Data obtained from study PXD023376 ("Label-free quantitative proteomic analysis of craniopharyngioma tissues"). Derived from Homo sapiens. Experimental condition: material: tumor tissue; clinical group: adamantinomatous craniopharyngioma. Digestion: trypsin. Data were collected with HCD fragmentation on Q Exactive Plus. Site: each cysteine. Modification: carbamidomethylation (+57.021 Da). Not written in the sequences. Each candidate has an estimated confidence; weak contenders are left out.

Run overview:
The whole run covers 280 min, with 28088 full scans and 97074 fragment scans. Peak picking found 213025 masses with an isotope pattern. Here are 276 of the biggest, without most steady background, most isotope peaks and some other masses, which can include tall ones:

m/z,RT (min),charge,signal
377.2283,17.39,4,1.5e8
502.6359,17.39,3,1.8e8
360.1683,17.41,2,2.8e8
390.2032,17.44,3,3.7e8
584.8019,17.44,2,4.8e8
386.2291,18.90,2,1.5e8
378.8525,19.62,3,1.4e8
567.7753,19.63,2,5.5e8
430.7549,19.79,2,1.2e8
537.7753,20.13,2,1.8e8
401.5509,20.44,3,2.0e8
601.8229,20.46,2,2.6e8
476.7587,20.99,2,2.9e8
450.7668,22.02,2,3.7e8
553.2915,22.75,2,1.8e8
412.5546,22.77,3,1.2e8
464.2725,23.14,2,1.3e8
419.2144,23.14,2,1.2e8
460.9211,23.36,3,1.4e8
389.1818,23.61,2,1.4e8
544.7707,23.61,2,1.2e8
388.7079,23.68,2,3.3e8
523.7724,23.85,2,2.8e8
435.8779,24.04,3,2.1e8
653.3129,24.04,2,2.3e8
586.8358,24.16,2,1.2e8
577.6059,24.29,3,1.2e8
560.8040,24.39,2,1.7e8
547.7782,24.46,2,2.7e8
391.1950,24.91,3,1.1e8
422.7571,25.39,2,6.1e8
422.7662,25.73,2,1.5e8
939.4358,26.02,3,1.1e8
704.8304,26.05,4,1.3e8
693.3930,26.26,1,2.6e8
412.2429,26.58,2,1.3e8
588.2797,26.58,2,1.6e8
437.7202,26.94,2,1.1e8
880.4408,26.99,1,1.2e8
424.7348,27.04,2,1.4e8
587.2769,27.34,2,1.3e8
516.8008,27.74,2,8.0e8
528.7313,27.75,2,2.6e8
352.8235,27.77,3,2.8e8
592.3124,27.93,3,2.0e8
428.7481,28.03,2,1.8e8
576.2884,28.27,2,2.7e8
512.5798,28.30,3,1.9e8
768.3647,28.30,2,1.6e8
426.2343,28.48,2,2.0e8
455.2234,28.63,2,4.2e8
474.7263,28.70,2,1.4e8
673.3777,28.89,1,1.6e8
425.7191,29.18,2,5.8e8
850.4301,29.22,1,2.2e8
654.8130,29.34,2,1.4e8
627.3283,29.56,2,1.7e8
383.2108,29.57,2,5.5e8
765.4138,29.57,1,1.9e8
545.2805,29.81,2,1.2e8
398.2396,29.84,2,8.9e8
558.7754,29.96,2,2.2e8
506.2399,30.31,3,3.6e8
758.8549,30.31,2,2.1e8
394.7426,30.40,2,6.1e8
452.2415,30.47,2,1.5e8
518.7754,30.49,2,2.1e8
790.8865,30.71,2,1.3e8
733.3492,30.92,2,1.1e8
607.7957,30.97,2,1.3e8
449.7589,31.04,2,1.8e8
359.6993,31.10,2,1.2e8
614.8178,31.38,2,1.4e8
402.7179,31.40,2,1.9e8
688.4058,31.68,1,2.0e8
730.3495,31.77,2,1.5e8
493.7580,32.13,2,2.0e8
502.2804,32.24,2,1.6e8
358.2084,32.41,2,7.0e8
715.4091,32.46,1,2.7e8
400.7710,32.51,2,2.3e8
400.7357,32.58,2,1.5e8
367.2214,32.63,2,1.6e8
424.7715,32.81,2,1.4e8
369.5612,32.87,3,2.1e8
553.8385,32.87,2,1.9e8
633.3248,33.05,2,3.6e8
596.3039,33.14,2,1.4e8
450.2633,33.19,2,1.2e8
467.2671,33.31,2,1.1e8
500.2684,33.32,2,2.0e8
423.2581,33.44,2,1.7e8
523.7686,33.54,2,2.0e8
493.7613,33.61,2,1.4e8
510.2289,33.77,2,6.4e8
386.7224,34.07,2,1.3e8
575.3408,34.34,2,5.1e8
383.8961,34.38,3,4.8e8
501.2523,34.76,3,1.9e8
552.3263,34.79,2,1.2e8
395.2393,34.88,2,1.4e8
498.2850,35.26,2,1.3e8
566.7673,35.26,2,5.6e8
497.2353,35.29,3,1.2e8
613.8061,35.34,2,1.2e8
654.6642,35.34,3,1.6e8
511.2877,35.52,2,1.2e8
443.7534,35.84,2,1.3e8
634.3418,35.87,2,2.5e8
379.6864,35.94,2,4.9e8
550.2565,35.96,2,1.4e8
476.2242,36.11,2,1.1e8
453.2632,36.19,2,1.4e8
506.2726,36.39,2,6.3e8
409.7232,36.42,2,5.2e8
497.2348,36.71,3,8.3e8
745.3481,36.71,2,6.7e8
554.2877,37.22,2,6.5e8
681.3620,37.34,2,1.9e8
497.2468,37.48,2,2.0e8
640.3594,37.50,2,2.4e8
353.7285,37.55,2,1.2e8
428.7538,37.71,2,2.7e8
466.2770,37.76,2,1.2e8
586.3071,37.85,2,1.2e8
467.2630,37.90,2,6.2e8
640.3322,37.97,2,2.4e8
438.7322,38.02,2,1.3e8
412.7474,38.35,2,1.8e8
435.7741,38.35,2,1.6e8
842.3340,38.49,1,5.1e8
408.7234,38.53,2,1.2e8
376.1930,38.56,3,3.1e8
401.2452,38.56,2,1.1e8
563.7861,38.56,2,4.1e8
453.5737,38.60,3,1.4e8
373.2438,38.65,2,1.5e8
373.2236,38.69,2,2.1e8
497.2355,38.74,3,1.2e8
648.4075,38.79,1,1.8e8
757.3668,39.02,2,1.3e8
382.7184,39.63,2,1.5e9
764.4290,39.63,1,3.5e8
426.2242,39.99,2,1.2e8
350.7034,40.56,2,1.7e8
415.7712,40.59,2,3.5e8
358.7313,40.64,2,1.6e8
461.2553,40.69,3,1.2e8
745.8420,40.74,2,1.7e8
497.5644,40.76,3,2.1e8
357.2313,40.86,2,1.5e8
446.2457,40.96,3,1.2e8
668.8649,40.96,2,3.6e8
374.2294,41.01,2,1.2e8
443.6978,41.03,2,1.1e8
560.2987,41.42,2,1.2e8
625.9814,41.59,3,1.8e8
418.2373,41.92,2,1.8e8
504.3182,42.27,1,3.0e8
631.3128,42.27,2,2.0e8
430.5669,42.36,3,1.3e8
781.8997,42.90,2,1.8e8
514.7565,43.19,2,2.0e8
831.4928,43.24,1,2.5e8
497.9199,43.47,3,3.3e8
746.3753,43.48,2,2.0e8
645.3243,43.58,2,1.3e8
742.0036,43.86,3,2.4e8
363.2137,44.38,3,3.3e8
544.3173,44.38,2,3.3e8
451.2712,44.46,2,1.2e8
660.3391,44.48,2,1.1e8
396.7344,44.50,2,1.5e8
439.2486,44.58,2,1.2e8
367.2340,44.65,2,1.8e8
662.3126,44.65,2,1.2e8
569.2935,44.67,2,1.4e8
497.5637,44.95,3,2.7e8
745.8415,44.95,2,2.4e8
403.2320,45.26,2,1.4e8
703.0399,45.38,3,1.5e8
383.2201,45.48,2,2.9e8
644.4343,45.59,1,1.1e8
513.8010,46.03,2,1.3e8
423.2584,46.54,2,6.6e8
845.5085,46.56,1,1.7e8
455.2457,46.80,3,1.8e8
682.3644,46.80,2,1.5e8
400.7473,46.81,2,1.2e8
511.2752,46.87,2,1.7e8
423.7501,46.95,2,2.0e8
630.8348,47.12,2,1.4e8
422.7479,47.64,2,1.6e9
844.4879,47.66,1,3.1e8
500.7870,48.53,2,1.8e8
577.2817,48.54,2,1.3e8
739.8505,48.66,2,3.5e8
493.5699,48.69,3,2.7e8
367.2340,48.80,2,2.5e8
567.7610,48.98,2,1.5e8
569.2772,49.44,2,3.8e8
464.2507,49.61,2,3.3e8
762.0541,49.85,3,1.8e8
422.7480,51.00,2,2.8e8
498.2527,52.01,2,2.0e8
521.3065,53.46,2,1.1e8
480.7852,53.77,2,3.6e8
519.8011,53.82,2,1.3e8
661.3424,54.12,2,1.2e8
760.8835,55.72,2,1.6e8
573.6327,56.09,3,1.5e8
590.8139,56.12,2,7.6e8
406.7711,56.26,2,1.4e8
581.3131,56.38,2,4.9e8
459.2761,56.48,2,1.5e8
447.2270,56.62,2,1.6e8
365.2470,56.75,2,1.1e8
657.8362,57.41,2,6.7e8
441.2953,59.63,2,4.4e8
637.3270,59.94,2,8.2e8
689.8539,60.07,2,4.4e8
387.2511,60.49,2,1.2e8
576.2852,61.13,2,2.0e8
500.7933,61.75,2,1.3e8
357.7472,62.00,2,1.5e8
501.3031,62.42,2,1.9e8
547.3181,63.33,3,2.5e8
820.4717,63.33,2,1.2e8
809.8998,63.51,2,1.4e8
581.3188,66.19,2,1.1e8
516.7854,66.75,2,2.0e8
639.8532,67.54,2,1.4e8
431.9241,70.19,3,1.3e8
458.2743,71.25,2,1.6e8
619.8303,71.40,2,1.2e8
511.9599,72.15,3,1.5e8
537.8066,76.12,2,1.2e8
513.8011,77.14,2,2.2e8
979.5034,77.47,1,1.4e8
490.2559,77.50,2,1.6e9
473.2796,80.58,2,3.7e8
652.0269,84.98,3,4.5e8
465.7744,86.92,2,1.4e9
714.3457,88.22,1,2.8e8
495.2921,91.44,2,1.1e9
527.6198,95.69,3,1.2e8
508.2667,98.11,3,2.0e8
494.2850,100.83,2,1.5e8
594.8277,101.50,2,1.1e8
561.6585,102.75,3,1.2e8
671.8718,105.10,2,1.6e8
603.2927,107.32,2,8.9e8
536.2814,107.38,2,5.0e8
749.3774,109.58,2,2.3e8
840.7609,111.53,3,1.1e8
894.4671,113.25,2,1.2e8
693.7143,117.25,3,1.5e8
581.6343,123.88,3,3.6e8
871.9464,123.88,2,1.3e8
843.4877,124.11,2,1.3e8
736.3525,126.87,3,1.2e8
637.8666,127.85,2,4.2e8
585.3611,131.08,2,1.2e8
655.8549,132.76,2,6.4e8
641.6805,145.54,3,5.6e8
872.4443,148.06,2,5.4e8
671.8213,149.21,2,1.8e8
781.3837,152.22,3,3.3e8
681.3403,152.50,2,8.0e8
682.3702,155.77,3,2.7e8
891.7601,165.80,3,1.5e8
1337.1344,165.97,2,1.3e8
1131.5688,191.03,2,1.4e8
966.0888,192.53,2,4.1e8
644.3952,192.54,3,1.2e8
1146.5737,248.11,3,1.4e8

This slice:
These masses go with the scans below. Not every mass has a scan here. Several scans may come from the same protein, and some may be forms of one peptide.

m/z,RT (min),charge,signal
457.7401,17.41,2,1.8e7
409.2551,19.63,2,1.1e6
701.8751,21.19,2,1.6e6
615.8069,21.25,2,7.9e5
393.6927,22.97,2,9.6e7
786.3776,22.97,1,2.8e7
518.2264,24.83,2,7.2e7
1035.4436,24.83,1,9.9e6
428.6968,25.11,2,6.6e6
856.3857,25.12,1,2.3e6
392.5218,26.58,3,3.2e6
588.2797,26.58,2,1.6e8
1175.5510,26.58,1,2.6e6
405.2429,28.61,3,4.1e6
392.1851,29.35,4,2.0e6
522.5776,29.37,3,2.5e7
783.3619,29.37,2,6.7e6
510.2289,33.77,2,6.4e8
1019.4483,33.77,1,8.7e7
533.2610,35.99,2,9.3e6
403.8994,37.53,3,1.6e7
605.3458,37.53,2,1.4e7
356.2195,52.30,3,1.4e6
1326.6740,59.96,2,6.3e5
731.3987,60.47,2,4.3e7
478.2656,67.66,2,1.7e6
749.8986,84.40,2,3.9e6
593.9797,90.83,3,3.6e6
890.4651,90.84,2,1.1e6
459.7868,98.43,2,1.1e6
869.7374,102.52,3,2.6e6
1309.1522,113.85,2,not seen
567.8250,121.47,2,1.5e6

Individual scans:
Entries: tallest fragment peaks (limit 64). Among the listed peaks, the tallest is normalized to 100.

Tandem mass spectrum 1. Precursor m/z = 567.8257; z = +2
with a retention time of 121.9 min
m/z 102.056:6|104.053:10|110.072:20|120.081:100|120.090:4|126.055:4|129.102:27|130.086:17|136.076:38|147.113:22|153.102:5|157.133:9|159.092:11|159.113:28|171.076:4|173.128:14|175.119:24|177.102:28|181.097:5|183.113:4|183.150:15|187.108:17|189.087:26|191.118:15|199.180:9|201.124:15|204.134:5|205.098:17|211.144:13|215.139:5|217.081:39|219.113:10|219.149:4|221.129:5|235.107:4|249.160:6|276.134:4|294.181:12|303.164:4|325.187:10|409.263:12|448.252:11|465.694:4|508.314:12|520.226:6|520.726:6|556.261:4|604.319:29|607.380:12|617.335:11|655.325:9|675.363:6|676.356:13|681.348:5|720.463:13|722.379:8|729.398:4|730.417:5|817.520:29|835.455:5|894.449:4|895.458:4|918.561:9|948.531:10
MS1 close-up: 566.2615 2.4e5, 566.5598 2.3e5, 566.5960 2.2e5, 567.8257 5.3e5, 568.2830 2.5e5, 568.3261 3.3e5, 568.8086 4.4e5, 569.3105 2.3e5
Assignments:
y1	147.113
y2	294.181
y4	508.314
y5	607.380
y6	720.463
y7	817.520
y7++	409.263
y8	918.561
b2	217.081
y1-H2O	129.102
y1-NH3	130.086
a2	189.087
imm. F	120.081
Sequence: SQ[+0.9840]TPLVTLFK
How sure: very strong, 99%
From: Pro-opiomelanocortin (POMC, P01189)

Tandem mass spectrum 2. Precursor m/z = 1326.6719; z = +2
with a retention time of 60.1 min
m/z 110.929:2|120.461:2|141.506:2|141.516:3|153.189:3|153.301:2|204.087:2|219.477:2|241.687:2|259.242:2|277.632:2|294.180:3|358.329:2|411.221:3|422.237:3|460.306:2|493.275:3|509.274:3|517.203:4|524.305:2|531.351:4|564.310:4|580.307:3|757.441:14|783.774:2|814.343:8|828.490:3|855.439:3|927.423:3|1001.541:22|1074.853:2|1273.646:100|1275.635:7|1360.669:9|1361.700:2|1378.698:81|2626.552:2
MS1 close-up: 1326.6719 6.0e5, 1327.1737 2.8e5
Assignments: no ion series assigned
Sequence: unidentified

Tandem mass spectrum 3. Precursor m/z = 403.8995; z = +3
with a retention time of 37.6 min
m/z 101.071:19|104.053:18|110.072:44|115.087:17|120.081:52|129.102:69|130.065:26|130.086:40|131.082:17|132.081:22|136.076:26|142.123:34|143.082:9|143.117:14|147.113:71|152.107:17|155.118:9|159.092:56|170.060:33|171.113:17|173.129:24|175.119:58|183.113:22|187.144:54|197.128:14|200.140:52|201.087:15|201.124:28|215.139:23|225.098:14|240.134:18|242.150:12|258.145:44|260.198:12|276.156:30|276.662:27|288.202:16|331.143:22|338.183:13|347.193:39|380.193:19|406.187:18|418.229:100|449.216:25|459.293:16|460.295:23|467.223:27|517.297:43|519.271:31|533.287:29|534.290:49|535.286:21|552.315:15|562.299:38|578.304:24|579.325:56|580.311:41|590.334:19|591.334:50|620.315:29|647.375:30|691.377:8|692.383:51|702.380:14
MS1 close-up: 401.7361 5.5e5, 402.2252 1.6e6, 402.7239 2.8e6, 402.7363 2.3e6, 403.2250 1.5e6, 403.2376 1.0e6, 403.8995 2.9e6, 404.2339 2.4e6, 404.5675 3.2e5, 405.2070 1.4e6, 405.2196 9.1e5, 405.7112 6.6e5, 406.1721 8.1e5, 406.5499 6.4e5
Assignments:
y1	147.113
y2	276.156
y3	347.193
y4	418.229
y5	517.297
b3	380.193
b4	467.223
b5	580.311
y1-H2O	129.102
y1-NH3	130.086
y2-H2O	258.145
b4-H2O	449.216
b5-H2O	562.299
a2	215.139
a5	552.315
internal VAA	242.150
internal HSL	338.183
imm. H	110.072
Sequence: LEHSLLVAAEK
How sure: very strong, 99%
From: Pro-opiomelanocortin (POMC, P01189)

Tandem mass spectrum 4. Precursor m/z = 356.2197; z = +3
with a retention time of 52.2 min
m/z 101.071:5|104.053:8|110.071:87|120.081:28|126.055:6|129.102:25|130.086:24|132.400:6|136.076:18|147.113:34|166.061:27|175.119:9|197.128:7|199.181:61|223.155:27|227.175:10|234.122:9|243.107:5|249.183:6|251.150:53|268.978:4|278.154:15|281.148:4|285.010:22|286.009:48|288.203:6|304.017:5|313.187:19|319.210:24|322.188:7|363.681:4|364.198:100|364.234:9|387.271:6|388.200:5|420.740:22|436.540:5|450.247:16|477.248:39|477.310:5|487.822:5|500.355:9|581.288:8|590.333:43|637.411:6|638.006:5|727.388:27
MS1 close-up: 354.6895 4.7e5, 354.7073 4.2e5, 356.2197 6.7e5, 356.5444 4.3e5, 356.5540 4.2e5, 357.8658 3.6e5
Assignments:
y1	147.113
y2	278.154
y4	477.248
y5	590.333
y6	727.388
y6++	364.198
y7++	420.740
b2	227.175
b4	477.310
y1-H2O	129.102
y1-NH3	130.086
y3-H2O	388.200
a2	199.181
internal IH-CO	223.155
internal IH	251.150
internal LAQ	313.187
internal HLA	322.188
internal IIH	364.234
internal HLAQ	450.247
imm. Q	101.071
imm. M	104.053
imm. H	110.071
Sequence: LIIHLAQMK
How sure: very strong, 99%
From: Transmembrane prolyl 4-hydroxylase (P4HTM, Q9NXG6)

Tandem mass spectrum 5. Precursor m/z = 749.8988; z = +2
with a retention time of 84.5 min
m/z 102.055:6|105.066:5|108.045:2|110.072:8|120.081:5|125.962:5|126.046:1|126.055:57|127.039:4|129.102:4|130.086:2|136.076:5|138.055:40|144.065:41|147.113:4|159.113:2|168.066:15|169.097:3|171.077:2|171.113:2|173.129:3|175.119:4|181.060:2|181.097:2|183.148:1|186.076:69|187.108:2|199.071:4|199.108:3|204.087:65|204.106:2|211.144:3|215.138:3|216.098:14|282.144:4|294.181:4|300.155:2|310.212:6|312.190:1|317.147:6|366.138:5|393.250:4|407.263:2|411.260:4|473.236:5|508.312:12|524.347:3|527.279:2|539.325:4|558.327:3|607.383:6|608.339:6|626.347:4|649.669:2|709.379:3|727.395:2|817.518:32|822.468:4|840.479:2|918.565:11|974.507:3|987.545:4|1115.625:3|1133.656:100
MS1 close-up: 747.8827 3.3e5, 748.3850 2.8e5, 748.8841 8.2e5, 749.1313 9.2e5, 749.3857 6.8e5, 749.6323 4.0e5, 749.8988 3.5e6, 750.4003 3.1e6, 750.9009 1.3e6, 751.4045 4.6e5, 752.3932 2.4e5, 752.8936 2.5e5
Assignments:
y1	147.113
y2	294.181
y3	407.263
y4	508.312
y5	607.383
y7	817.518
y8	918.565
b2	216.098
b3	317.147
b5	527.279
b6	626.347
b7	727.395
b8	840.479
b9	987.545
y1-H2O	129.102
y1-NH3	130.086
b2-NH3	199.071
b6-H2O	608.339
b7-H2O	709.379
b8-H2O	822.468
HexNAc fragment oxonium	138.055
HexNAc fragment oxonium	144.065
HexNAc-2H2O oxonium	168.066
HexNAc-H2O oxonium	186.076
HexNAc oxonium	204.087
HexHexNAc oxonium	366.138
Y0	1133.656
internal TP-CO	171.113
internal TP-H2O	181.097
internal PL-CO	183.148
internal TP	199.108
internal PL	211.144
internal TL	215.138
internal PLV	310.212
internal TPL	312.190
internal TPLV	411.260
internal PLVTL	524.347
imm. F	120.081
Sequence: SQTPLVTLFK, carrying O-linked sugar of composition HexNAc1Hex1 (+365.132 Da) at an undetermined site
How sure: strong, 90%
From: Pro-opiomelanocortin (POMC, P01189)

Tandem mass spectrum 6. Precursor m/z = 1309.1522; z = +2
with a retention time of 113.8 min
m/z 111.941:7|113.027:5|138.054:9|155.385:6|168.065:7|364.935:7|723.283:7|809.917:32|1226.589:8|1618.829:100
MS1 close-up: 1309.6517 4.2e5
Assignments: no ion series assigned
Sequence: no reliable match

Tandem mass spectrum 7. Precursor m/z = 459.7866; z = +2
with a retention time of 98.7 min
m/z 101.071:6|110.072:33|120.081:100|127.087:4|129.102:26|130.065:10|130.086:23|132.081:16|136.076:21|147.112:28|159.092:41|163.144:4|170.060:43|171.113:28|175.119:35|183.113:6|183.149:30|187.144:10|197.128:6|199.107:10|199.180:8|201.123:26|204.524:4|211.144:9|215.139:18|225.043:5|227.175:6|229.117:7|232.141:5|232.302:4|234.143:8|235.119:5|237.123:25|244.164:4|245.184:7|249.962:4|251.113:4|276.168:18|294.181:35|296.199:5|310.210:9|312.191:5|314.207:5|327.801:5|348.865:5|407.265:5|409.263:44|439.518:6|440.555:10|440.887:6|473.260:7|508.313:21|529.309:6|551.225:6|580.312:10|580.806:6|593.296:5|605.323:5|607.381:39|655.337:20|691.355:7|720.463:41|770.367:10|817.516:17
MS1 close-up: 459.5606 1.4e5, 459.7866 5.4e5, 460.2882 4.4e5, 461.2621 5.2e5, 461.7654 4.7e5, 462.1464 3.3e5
Compared with scan 1, the neutral mass is about 216.08 Da lighter. The peaks in common include scan 1's y1, y2, y4, y5, y6, y7 and y7++.
Assignments:
y1	147.112
y2	294.181
y3	407.265
y4	508.313
y5	607.381
y6	720.463
y7	817.516
y7++	409.263
b2	199.107
b3	312.191
y1-H2O	129.102
y1-NH3	130.086
y2-H2O	276.168
a2	171.113
internal VT-H2O	183.113
internal PL-CO	183.149
internal TL-CO	187.144
internal TL-H2O	197.128
internal VT	201.123
internal PL	211.144
internal TL	215.139
internal PLV	310.210
internal LVT	314.207
imm. F	120.081
Sequence: TPLVTLFK
How sure: very strong, 99%
From: Pro-opiomelanocortin (POMC, P01189)

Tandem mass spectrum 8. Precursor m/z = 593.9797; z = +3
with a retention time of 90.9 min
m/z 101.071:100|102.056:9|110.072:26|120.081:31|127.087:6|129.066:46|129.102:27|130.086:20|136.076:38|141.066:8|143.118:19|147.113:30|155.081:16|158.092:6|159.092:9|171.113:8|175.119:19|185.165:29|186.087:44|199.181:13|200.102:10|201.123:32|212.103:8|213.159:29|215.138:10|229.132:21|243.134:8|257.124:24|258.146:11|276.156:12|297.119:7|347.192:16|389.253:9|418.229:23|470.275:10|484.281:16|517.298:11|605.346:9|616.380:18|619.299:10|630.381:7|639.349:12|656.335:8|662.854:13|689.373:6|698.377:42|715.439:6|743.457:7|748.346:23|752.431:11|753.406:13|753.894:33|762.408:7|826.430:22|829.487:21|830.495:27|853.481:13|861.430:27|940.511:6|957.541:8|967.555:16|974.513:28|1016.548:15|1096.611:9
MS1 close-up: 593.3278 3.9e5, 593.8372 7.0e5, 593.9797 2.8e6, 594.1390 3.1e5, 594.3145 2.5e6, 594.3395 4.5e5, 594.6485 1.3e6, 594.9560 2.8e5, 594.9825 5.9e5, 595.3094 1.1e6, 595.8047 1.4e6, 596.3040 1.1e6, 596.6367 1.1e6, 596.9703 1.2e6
Compared with scan 3, the neutral mass is about 570.24 Da heavier. Recurring here: that scan's y1, y2, y3, y4 and y5.
Assignments:
y1	147.113
y2	276.156
y3	347.192
y4	418.229
y5	517.298
y6	630.381
y8	830.495
y9	967.555
y9++	484.281
y11++	605.346
y12++	662.854
y13++	698.377
y14++	762.408
y16++	826.430
b2	129.066
b3	186.087
b4	257.124
y1-H2O	129.102
y1-NH3	130.086
y2-H2O	258.146
y13-H2O++	689.373
y14-H2O++	753.406
y14-NH3++	753.894
a2	101.071
a3	158.092
a4	229.132
internal VA-CO	143.118
internal VA	171.113
internal LV-CO	185.165
internal AQ	200.102
internal SL	201.123
internal LV	213.159
internal LE-CO	215.138
internal LE	243.134
imm. E	102.056
imm. H	110.072
Sequence: GAGAQADLEHSLLVAAEK
How sure: very strong, 99%
From: Pro-opiomelanocortin (POMC, P01189)

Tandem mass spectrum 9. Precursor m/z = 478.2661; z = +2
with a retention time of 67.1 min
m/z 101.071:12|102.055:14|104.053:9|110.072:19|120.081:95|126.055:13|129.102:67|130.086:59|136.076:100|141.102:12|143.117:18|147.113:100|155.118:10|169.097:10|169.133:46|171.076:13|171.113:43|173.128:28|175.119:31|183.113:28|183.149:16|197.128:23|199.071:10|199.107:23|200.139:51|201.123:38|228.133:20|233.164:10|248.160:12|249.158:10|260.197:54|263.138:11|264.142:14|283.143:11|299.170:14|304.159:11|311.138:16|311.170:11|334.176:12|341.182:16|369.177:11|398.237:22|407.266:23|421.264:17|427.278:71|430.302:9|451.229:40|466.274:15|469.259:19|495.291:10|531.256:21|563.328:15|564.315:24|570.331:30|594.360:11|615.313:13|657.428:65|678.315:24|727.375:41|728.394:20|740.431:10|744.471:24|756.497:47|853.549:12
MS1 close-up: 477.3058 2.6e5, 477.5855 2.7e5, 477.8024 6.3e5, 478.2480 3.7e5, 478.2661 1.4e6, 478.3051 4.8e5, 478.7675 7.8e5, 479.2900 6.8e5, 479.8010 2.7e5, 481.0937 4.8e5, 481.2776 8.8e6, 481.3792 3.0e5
Assignments:
y1	147.113
y2	260.197
y3	407.266
y4	570.331
y6	740.431
y1-H2O	129.102
y1-NH3	130.086
b2-NH3	199.071
b4-NH3	369.177
b5-H2O	531.256
a1	101.071
precursor-H2O++	469.259
internal GLY	334.176
imm. F	120.081
imm. Y	136.076
Sequence: QSGLYFIK
How sure: strong, 85%
Competing matches: NIIGFYTK (very weak, 10%)
From: Fibrinogen gamma chain (FGG, P02679)
Likely co-fragmented peptide: TPVNLAVLK, charge 2, m/z 477.80; its peaks: b2 199.107, y4 430.302, y6 657.428, y7 756.497, y8 853.549

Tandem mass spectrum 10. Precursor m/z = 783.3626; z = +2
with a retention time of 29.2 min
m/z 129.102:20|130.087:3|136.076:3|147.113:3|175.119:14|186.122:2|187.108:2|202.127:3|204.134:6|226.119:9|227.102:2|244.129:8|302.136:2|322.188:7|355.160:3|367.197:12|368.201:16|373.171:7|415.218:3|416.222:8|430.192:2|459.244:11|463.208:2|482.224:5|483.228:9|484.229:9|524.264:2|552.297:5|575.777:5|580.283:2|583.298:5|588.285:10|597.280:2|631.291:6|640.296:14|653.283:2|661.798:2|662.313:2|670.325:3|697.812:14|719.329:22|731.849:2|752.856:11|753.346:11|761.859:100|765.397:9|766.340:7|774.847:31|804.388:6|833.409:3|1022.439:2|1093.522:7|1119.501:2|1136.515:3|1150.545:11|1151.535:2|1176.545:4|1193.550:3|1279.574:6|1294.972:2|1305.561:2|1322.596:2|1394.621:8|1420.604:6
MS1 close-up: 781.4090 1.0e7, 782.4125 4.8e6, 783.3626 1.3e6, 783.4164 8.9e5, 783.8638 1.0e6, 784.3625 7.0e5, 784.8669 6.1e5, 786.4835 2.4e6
Assignments:
y1	175.119
y2	322.188
y3	459.244
y4	588.285
y5	719.329
y8	1136.515
y9	1193.550
y9++	597.280
y10	1322.596
y10++	661.798
b2	244.129
b3	373.171
b4	430.192
y7-NH3	1022.439
y8-NH3	1119.501
y10-NH3	1305.561
y10-NH3++	653.283
y11-NH3	1420.604
b2-H2O	226.119
b2-NH3	227.102
b3-H2O	355.160
precursor-NH3++	774.847
imm. Y	136.076
Sequence: KDEGPYR[+0.9840]MEHFR
How sure: strong, 85%
Competing matches: something unlisted (very weak, 15%)
From: Pro-opiomelanocortin (POMC, P01189)

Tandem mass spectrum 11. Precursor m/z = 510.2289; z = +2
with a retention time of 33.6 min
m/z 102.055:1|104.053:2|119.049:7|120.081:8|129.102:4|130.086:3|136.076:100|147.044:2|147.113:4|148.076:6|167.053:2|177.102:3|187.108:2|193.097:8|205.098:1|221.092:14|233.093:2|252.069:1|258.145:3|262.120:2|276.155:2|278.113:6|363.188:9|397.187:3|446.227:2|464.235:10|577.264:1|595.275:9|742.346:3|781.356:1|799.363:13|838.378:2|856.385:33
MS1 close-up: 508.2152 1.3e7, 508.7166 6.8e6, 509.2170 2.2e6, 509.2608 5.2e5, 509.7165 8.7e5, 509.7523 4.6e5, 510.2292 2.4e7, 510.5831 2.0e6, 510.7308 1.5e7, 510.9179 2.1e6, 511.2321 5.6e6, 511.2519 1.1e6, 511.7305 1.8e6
Assignments:
y1	147.113
y2	276.155
y3	363.188
y4	464.235
y5	595.275
y6	742.346
y7	799.363
y8	856.385
b2	221.092
b3	278.113
y1-H2O	129.102
y1-NH3	130.086
y2-H2O	258.145
y4-H2O	446.227
y5-H2O	577.264
y7-H2O	781.356
y8-H2O	838.378
a2	193.097
internal GF-CO	177.102
internal GF	205.098
internal MT	233.093
internal GGF	262.120
imm. E	102.055
imm. M	104.053
imm. F	120.081
imm. Y	136.076
Sequence: YGGFMTSEK
How sure: very strong, 99%
From: Pro-opiomelanocortin (POMC, P01189)

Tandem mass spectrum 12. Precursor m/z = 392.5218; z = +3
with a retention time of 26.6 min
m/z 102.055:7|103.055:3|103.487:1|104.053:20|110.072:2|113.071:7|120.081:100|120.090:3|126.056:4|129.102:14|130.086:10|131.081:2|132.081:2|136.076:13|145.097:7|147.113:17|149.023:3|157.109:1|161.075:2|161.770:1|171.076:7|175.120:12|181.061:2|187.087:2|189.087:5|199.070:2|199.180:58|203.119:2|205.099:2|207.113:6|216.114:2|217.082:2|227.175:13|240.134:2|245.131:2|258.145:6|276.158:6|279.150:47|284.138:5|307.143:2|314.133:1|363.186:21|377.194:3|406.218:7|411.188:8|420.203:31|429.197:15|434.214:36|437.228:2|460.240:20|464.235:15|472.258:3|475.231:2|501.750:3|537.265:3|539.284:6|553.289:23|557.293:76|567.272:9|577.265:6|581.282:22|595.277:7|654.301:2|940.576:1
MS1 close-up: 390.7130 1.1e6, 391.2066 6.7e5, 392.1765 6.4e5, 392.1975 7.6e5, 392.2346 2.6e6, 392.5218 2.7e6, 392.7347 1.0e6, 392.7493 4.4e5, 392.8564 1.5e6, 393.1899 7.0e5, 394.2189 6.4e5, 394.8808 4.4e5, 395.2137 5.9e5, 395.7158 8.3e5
Against scan 11, the neutral mass is about 156.10 Da heavier. Recurring here: scan 11's y1, y2, y3, y4 and y5. Moved by the same mass: that scan's b2 to 377.194 (b3 here), b3 to 434.214 (b4 here).
Assignments:
y1	147.113
y2	276.158
y3	363.186
y4	464.235
y5	595.277
b3	377.194
b4	434.214
b5	581.282
y1-H2O	129.102
y1-NH3	130.086
y2-H2O	258.145
y5-H2O	577.265
a4	406.218
a5	553.289
imm. E	102.055
imm. M	104.053
imm. F	120.081
imm. Y	136.076
Sequence: RYGGFMTSEK
How sure: very strong, 99%
From: Pro-opiomelanocortin (POMC, P01189)

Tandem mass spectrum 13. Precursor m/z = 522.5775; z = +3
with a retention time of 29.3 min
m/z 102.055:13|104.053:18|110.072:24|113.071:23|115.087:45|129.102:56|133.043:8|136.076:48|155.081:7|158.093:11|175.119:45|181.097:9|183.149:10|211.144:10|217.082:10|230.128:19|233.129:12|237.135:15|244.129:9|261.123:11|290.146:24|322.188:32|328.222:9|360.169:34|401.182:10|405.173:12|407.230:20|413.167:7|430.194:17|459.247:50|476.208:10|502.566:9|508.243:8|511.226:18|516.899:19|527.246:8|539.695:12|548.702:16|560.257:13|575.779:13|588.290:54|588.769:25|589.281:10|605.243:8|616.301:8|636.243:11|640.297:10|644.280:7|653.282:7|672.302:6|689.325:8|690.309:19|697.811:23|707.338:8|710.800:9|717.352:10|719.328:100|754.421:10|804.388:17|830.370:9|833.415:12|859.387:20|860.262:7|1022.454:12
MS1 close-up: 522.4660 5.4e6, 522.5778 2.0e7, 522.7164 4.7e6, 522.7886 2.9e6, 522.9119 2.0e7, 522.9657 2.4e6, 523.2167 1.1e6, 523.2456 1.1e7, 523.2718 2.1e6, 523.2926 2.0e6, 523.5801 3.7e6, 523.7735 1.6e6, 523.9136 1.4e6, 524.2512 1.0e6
Assignments:
y1	175.119
y2	322.188
y3	459.247
y3++	230.128
y4	588.290
y5	719.328
y5++	360.169
b2	244.129
b4	430.194
b5	527.246
b6	690.309
y1-NH3	158.093
b4-NH3	413.167
b6-H2O	672.302
internal GP	155.081
internal PY-CO	233.129
internal PY	261.123
imm. E	102.055
imm. M	104.053
imm. H	110.072
imm. Y	136.076
Sequence: KDEGPYRMEHFR at M+1
How sure: strong, 90%
From: Pro-opiomelanocortin (POMC, P01189)

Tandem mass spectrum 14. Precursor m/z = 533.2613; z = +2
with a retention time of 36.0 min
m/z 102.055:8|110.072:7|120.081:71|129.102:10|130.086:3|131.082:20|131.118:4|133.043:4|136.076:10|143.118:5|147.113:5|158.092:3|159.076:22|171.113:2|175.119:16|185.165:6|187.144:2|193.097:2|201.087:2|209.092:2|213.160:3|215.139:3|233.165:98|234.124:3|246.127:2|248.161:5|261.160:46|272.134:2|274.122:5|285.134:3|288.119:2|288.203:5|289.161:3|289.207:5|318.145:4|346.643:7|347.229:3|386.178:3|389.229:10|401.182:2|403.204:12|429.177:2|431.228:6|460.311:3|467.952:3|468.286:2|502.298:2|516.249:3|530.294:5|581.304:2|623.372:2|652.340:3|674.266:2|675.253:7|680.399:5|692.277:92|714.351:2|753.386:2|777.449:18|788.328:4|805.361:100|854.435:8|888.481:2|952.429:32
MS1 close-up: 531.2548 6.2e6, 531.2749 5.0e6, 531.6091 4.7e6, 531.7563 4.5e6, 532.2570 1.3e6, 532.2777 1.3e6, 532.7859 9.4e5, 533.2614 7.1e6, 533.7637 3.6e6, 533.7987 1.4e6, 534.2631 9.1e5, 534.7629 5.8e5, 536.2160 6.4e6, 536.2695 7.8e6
Assignments:
y1	175.119
y2	289.161
y3	403.204
y5	692.277
y5++	346.643
y6	805.361
y7	952.429
b2	261.160
y1-NH3	158.092
y2-NH3	272.134
y3-NH3	386.178
y5-H2O	674.266
y5-NH3	675.253
y6-NH3	788.328
a2	233.165
internal IC-CO	246.127
internal IC	274.122
imm. E	102.055
imm. F	120.081
imm. C(cam)	133.043
Sequence: IFICENNR
How sure: very strong, 99%
From: Pyruvate dehydrogenase E1 component subunit alpha, somatic form, mitochondrial (PDHA1, P08559)

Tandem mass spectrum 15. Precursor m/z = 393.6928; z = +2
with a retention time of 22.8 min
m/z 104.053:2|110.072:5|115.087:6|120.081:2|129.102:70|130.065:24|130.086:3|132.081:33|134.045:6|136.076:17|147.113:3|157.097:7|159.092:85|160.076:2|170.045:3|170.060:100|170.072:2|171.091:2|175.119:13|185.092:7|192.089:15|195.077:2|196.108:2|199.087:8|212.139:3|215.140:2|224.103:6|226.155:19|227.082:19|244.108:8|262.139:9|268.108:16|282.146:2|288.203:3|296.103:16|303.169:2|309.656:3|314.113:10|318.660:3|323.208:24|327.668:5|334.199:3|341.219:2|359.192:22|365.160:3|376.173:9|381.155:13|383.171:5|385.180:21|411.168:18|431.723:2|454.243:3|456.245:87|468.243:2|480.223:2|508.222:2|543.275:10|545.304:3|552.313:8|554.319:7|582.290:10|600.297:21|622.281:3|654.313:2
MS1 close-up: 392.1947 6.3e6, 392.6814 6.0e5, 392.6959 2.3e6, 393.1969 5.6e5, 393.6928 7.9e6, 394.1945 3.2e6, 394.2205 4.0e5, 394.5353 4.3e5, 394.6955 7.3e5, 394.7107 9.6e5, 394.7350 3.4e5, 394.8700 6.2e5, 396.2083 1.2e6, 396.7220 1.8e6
Assignments:
y1	134.045
y2	262.139
y3	359.192
y4	456.245
y5	543.275
y6	600.297
b2	244.108
y6-H2O	582.290
b6-NH3++	318.660
precursor-NH3++	385.180
internal SPP	282.146
internal PPK	323.208
imm. W	159.092
Sequence: WGSPPKD
How sure: very strong, 99%
From: Pro-opiomelanocortin (POMC, P01189)

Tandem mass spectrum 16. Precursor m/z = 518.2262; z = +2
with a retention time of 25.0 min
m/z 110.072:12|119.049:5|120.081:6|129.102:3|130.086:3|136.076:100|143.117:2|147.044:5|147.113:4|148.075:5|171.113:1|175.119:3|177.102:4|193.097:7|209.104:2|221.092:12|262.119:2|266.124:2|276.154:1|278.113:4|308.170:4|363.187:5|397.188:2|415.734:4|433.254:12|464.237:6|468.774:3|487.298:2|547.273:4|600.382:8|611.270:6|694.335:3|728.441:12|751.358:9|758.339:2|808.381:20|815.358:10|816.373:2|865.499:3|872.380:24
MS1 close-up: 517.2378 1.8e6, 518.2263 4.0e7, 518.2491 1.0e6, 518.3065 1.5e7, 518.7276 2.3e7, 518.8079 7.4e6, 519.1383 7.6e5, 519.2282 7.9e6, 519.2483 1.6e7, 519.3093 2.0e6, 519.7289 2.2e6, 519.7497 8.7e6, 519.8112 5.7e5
Against scan 11, this peptide measures about 15.99 Da heavier. Shared peaks include scan 11's b2, b3, y1, y2, y3 and y4. Moved by the same mass: that scan's y5 to 611.270, y6 to 758.339, y7 to 815.358, y8 to 872.380.
Assignments:
y1	147.113
y2	276.154
y3	363.187
y4	464.237
y5	611.270
y6	758.339
y7	815.358
y8	872.380
b2	221.092
b3	278.113
y1-H2O	129.102
y1-NH3	130.086
y5-CH4SO	547.273
y7-CH4SO	751.358
y8-CH4SO	808.381
a2	193.097
internal GGF	262.119
imm. F	120.081
imm. Y	136.076
Sequence: YGGFM[+15.9949]TSEK
How sure: very strong, 99%
From: Pro-opiomelanocortin (POMC, P01189)

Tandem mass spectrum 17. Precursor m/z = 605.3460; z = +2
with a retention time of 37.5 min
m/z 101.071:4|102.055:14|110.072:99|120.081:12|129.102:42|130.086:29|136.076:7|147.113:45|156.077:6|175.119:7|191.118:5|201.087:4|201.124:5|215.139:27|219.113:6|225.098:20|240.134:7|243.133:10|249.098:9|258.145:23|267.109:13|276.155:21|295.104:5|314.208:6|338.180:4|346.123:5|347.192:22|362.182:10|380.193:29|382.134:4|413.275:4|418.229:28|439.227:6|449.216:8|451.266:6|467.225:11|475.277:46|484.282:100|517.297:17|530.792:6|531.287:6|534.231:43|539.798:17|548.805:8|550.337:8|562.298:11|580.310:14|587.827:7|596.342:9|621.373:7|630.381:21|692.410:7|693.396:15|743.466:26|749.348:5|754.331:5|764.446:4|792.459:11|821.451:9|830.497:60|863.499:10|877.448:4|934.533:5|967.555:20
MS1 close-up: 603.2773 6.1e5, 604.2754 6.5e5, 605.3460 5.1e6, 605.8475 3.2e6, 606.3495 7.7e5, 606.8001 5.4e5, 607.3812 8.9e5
Same neutral mass as scan 3, in a different charge state and at about the same time. Recurring here: that scan's b3, b4, b5, y1, y2, y3, y4 and y5.
Assignments:
y1	147.113
y2	276.155
y3	347.192
y4	418.229
y5	517.297
y6	630.381
y7	743.466
y8	830.497
y9	967.555
y9++	484.282
y10++	548.805
b2	243.133
b3	380.193
b4	467.225
b5	580.310
b6	693.396
b7	792.459
b8	863.499
b9	934.533
y1-H2O	129.102
y1-NH3	130.086
y2-H2O	258.145
y9-H2O++	475.277
y10-H2O++	539.798
b3-H2O	362.182
b4-H2O	449.216
b5-H2O	562.298
a2	215.139
a4	439.227
precursor-H2O++	596.342
internal AE	201.087
internal SL	201.124
internal HS	225.098
internal EH-H2O	249.098
internal EH	267.109
internal SLL	314.208
internal HSL	338.180
internal SLLV	413.275
internal HSLL	451.266
imm. E	102.055
imm. H	110.072
Sequence: LEHSLLVAAEK
How sure: very strong, 99%
From: Pro-opiomelanocortin (POMC, P01189)

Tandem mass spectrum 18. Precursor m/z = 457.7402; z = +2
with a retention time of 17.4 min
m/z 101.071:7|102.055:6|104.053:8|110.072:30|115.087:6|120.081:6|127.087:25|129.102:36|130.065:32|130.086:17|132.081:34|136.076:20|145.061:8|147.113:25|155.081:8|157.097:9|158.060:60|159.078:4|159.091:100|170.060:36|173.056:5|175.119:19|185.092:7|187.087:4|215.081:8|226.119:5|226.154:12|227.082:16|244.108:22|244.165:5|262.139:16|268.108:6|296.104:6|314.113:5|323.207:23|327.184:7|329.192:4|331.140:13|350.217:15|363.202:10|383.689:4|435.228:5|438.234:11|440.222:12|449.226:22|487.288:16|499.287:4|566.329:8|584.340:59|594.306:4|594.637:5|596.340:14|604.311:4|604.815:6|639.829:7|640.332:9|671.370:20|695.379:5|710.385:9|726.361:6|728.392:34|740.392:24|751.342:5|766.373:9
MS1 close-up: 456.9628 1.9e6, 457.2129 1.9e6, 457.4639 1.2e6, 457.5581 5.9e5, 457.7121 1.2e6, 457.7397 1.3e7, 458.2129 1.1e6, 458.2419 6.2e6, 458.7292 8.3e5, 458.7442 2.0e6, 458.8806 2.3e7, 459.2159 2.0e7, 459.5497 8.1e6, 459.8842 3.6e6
Against scan 15, the neutral mass is about 128.09 Da heavier. Shared peaks include scan 15's b2. Shifted by that mass: scan 15's y1 to 262.139 (y2 here), y3 to 487.288 (y4 here), y4 to 584.340 (y5 here), y5 to 671.370 (y6 here), y6 to 728.392 (y7 here).
Assignments:
y1	147.113
y2	262.139
y4	487.288
y5	584.340
y6	671.370
y7	728.392
b2	244.108
b3	331.140
y1-H2O	129.102
y1-NH3	130.086
y5-H2O	566.329
y6-H2O++	327.184
y7-H2O	710.385
b7-NH3	751.342
precursor-NH3++	449.226
internal PPK	323.207
internal PPKD	438.234
imm. W	159.091
Sequence: WGSPPKDK
How sure: very strong, 99%
From: Pro-opiomelanocortin (POMC, P01189)

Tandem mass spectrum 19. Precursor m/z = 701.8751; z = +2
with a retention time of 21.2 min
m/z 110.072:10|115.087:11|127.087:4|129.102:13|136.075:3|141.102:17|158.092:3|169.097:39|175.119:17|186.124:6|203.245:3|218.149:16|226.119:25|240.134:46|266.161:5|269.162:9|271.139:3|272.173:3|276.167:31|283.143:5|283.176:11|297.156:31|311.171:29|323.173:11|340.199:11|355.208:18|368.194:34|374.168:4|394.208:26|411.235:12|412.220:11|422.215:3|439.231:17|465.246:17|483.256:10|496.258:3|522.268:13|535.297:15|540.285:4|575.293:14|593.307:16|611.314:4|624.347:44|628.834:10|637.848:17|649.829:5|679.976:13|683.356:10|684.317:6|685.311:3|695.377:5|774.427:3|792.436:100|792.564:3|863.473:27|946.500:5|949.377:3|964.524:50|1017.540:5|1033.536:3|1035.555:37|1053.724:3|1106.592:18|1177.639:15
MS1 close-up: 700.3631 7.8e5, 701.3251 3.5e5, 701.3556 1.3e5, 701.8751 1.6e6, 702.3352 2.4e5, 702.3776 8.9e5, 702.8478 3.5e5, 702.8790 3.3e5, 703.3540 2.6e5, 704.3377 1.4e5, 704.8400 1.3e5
Assignments:
y2	218.149
y3	355.208
y6	624.347
y7	695.377
y8	792.436
y9	863.473
y10	964.524
y11	1035.555
y12	1106.592
y13	1177.639
y14++	637.848
b3	226.119
b4	297.156
b5	368.194
b6	439.231
b7	540.285
b8	611.314
b14++	593.307
y8-H2O	774.427
y10-H2O	946.500
y11-H2O	1017.540
y14-H2O++	628.834
b7-H2O	522.268
a4	269.162
a5	340.199
a6	411.235
internal AP-CO	141.102
internal AP	169.097
internal APA	240.134
internal HK	266.161
internal APAA	311.171
internal PAAAT	412.220
internal PAAATA	483.256
internal PTAHK	535.297
internal PAPTAH	575.293
imm. H	110.072
Sequence: GAPAAATAPAPTAHKA
How sure: very strong, 99%
From: Histone H1.10 (H1-10, Q92522)

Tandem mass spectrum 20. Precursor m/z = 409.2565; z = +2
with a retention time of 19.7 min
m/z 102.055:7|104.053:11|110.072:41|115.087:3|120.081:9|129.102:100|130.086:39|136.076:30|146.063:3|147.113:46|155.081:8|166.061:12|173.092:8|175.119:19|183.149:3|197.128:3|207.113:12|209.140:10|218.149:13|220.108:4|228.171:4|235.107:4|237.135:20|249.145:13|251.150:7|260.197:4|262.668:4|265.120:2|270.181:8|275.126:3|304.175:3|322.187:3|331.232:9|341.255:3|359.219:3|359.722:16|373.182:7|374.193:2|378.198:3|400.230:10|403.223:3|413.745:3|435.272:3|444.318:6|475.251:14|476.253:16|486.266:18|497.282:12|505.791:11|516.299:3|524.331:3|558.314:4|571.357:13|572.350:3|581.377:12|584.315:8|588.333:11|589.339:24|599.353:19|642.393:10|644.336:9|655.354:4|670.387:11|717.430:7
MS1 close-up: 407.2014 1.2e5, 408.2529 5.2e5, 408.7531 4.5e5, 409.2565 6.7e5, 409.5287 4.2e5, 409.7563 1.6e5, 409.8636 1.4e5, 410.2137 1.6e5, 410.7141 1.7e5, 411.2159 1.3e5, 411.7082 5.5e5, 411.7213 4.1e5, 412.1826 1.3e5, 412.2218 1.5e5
Assignments:
y1	147.113
y2	260.197
y3	331.232
y4	444.318
y5	581.377
y6++	359.722
b2	237.135
b3	374.193
b5	558.314
y1-H2O	129.102
y1-NH3	130.086
a2	209.140
internal HLA	322.187
internal HLAL	435.272
imm. H	110.072
Sequence: VHHLALK
How sure: very strong, 99%
From: Protein GPR107 (GPR107, Q5VW38)

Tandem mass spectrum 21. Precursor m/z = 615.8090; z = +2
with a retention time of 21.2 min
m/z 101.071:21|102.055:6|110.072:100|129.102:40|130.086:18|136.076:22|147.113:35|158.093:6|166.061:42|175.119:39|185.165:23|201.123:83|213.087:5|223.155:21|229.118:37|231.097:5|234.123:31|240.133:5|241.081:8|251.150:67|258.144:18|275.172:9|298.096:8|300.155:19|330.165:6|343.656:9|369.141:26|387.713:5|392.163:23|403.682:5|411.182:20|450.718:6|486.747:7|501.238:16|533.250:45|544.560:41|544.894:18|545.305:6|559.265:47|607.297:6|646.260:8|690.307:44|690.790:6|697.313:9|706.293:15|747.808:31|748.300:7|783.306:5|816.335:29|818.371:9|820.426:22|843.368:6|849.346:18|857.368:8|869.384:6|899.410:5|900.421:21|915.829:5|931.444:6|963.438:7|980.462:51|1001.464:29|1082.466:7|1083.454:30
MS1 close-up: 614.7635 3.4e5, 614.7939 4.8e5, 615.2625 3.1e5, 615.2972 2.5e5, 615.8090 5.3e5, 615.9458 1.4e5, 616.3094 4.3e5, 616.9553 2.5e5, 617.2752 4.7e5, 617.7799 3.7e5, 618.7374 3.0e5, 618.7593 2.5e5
Assignments:
y1	147.113
y2	275.172
y5	545.305
y7	820.426
y8	980.462
y9++	559.265
b2	251.150
b3	411.182
b5++	343.656
b7	857.368
y1-H2O	129.102
y1-NH3	130.086
y2-NH3	258.144
y8-NH3	963.438
a2	223.155
precursor-NH3++	607.297
imm. Q	101.071
imm. H	110.072
Sequence: IHCFQGNVQK
How sure: very strong, 99%
From: Intraflagellar transport protein 140 homolog (IFT140, Q96RY7)

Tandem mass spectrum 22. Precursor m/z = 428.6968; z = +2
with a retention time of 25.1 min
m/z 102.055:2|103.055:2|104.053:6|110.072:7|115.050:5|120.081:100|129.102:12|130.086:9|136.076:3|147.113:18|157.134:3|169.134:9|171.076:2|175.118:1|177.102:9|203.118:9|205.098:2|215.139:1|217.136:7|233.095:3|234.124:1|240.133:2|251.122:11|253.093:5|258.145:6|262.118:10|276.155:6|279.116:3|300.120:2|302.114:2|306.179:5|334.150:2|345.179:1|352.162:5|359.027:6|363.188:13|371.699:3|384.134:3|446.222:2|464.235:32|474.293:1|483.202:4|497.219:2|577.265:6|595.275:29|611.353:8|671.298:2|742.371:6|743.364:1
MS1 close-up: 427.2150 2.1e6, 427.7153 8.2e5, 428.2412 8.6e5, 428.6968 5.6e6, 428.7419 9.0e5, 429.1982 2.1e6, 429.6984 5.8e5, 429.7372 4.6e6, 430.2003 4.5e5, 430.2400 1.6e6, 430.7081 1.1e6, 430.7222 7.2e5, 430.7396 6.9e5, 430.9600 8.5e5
Compared with scan 11, the neutral mass is about 163.06 Da lighter. Shared peaks include scan 11's y1, y2, y3, y4 and y5. Moved by the same mass: that scan's b3 to 115.050 (b2 here).
Assignments:
y1	147.113
y2	276.155
y3	363.188
y4	464.235
y5	595.275
b2	115.050
b3	262.118
y1-H2O	129.102
y1-NH3	130.086
y2-H2O	258.145
y3-H2O	345.179
y4-H2O	446.222
y5-H2O	577.265
a3	234.124
internal GF-CO	177.102
internal GF	205.098
internal MT	233.095
internal FM-CO	251.122
internal FM	279.116
imm. E	102.055
imm. M	104.053
imm. F	120.081
Sequence: GGFMTSEK
How sure: very strong, 99%
From: Pro-opiomelanocortin (POMC, P01189)

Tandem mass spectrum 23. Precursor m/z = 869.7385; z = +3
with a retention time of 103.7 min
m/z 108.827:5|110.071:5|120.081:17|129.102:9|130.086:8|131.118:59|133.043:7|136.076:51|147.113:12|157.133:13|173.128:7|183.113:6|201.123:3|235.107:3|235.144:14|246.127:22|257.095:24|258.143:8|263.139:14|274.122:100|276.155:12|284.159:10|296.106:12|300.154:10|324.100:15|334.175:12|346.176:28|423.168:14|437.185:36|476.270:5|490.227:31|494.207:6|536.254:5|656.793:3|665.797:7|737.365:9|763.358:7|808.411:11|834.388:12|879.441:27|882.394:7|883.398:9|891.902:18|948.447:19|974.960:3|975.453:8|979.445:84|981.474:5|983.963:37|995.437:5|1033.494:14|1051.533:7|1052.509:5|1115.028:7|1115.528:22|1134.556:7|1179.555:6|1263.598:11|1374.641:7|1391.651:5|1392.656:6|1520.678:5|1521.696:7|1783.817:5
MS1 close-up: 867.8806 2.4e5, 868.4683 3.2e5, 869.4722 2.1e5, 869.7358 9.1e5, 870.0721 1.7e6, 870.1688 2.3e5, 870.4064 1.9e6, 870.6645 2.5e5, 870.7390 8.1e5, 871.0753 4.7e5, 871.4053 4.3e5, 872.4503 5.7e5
Assignments:
y9	1179.555
y12	1520.678
y13++	834.388
b13++	763.358
imm. H	110.071
imm. F	120.081
imm. C(cam)	133.043
imm. Y	136.076
Sequence: TDESLTKYFHGFVAMCRQVCR at M+2
How sure: weak, 60%
Competing matches: something unlisted (weak, 40%)
From: Chromodomain-helicase-DNA-binding protein 8 (CHD8, Q9HCK8), if the peptide is right

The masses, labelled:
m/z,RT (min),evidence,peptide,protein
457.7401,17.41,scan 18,WGSPPKDK,POMC
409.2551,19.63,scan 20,VHHLALK,GPR107
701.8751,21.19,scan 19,GAPAAATAPAPTAHKA,H1-10
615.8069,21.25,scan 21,IHCFQGNVQK,IFT140
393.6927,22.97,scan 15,WGSPPKD,POMC
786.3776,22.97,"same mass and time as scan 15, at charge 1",WGSPPKD,POMC
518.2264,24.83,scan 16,YGGFM[+15.9949]TSEK,POMC
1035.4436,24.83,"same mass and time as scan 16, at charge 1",YGGFM[+15.9949]TSEK,POMC
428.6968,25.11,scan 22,GGFMTSEK,POMC
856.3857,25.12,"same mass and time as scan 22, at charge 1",GGFMTSEK,POMC
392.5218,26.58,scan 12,RYGGFMTSEK,POMC
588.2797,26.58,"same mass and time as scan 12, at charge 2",RYGGFMTSEK,POMC
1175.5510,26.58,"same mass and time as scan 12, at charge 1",RYGGFMTSEK,POMC
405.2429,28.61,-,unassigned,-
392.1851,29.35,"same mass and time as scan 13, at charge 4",KDEGPYRMEHFR at M+1,POMC
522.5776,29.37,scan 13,KDEGPYRMEHFR at M+1,POMC
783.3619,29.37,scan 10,KDEGPYR[+0.9840]MEHFR,POMC
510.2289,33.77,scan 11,YGGFMTSEK,POMC
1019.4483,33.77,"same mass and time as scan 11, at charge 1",YGGFMTSEK,POMC
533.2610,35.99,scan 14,IFICENNR,PDHA1
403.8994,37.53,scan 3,LEHSLLVAAEK,POMC
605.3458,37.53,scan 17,LEHSLLVAAEK,POMC
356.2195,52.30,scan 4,LIIHLAQMK,P4HTM
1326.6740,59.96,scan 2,unassigned,-
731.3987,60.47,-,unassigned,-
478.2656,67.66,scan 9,QSGLYFIK,FGG
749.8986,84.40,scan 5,"SQTPLVTLFK and O-linked sugar of composition HexNAc1Hex1 (+365.132 Da), position not fixed by the fragments",POMC
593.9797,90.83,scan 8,GAGAQADLEHSLLVAAEK,POMC
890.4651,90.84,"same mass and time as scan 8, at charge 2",GAGAQADLEHSLLVAAEK,POMC
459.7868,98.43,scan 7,TPLVTLFK,POMC
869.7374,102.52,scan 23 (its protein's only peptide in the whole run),TDESLTKYFHGFVAMCRQVCR at M+2 (uncertain),"CHD8, if the peptide is right (rests on one peptide)"
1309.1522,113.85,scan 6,unassigned,-
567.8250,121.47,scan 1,SQ[+0.9840]TPLVTLFK,POMC

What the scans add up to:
- Scans 1, 3, 5, 7, 8, 10, 11, 12, 13, 15, 16, 17, 18 and 22: 10 peptides of Pro-opiomelanocortin (POMC, P01189). These scans cover residues 198-255 of its 267 residues.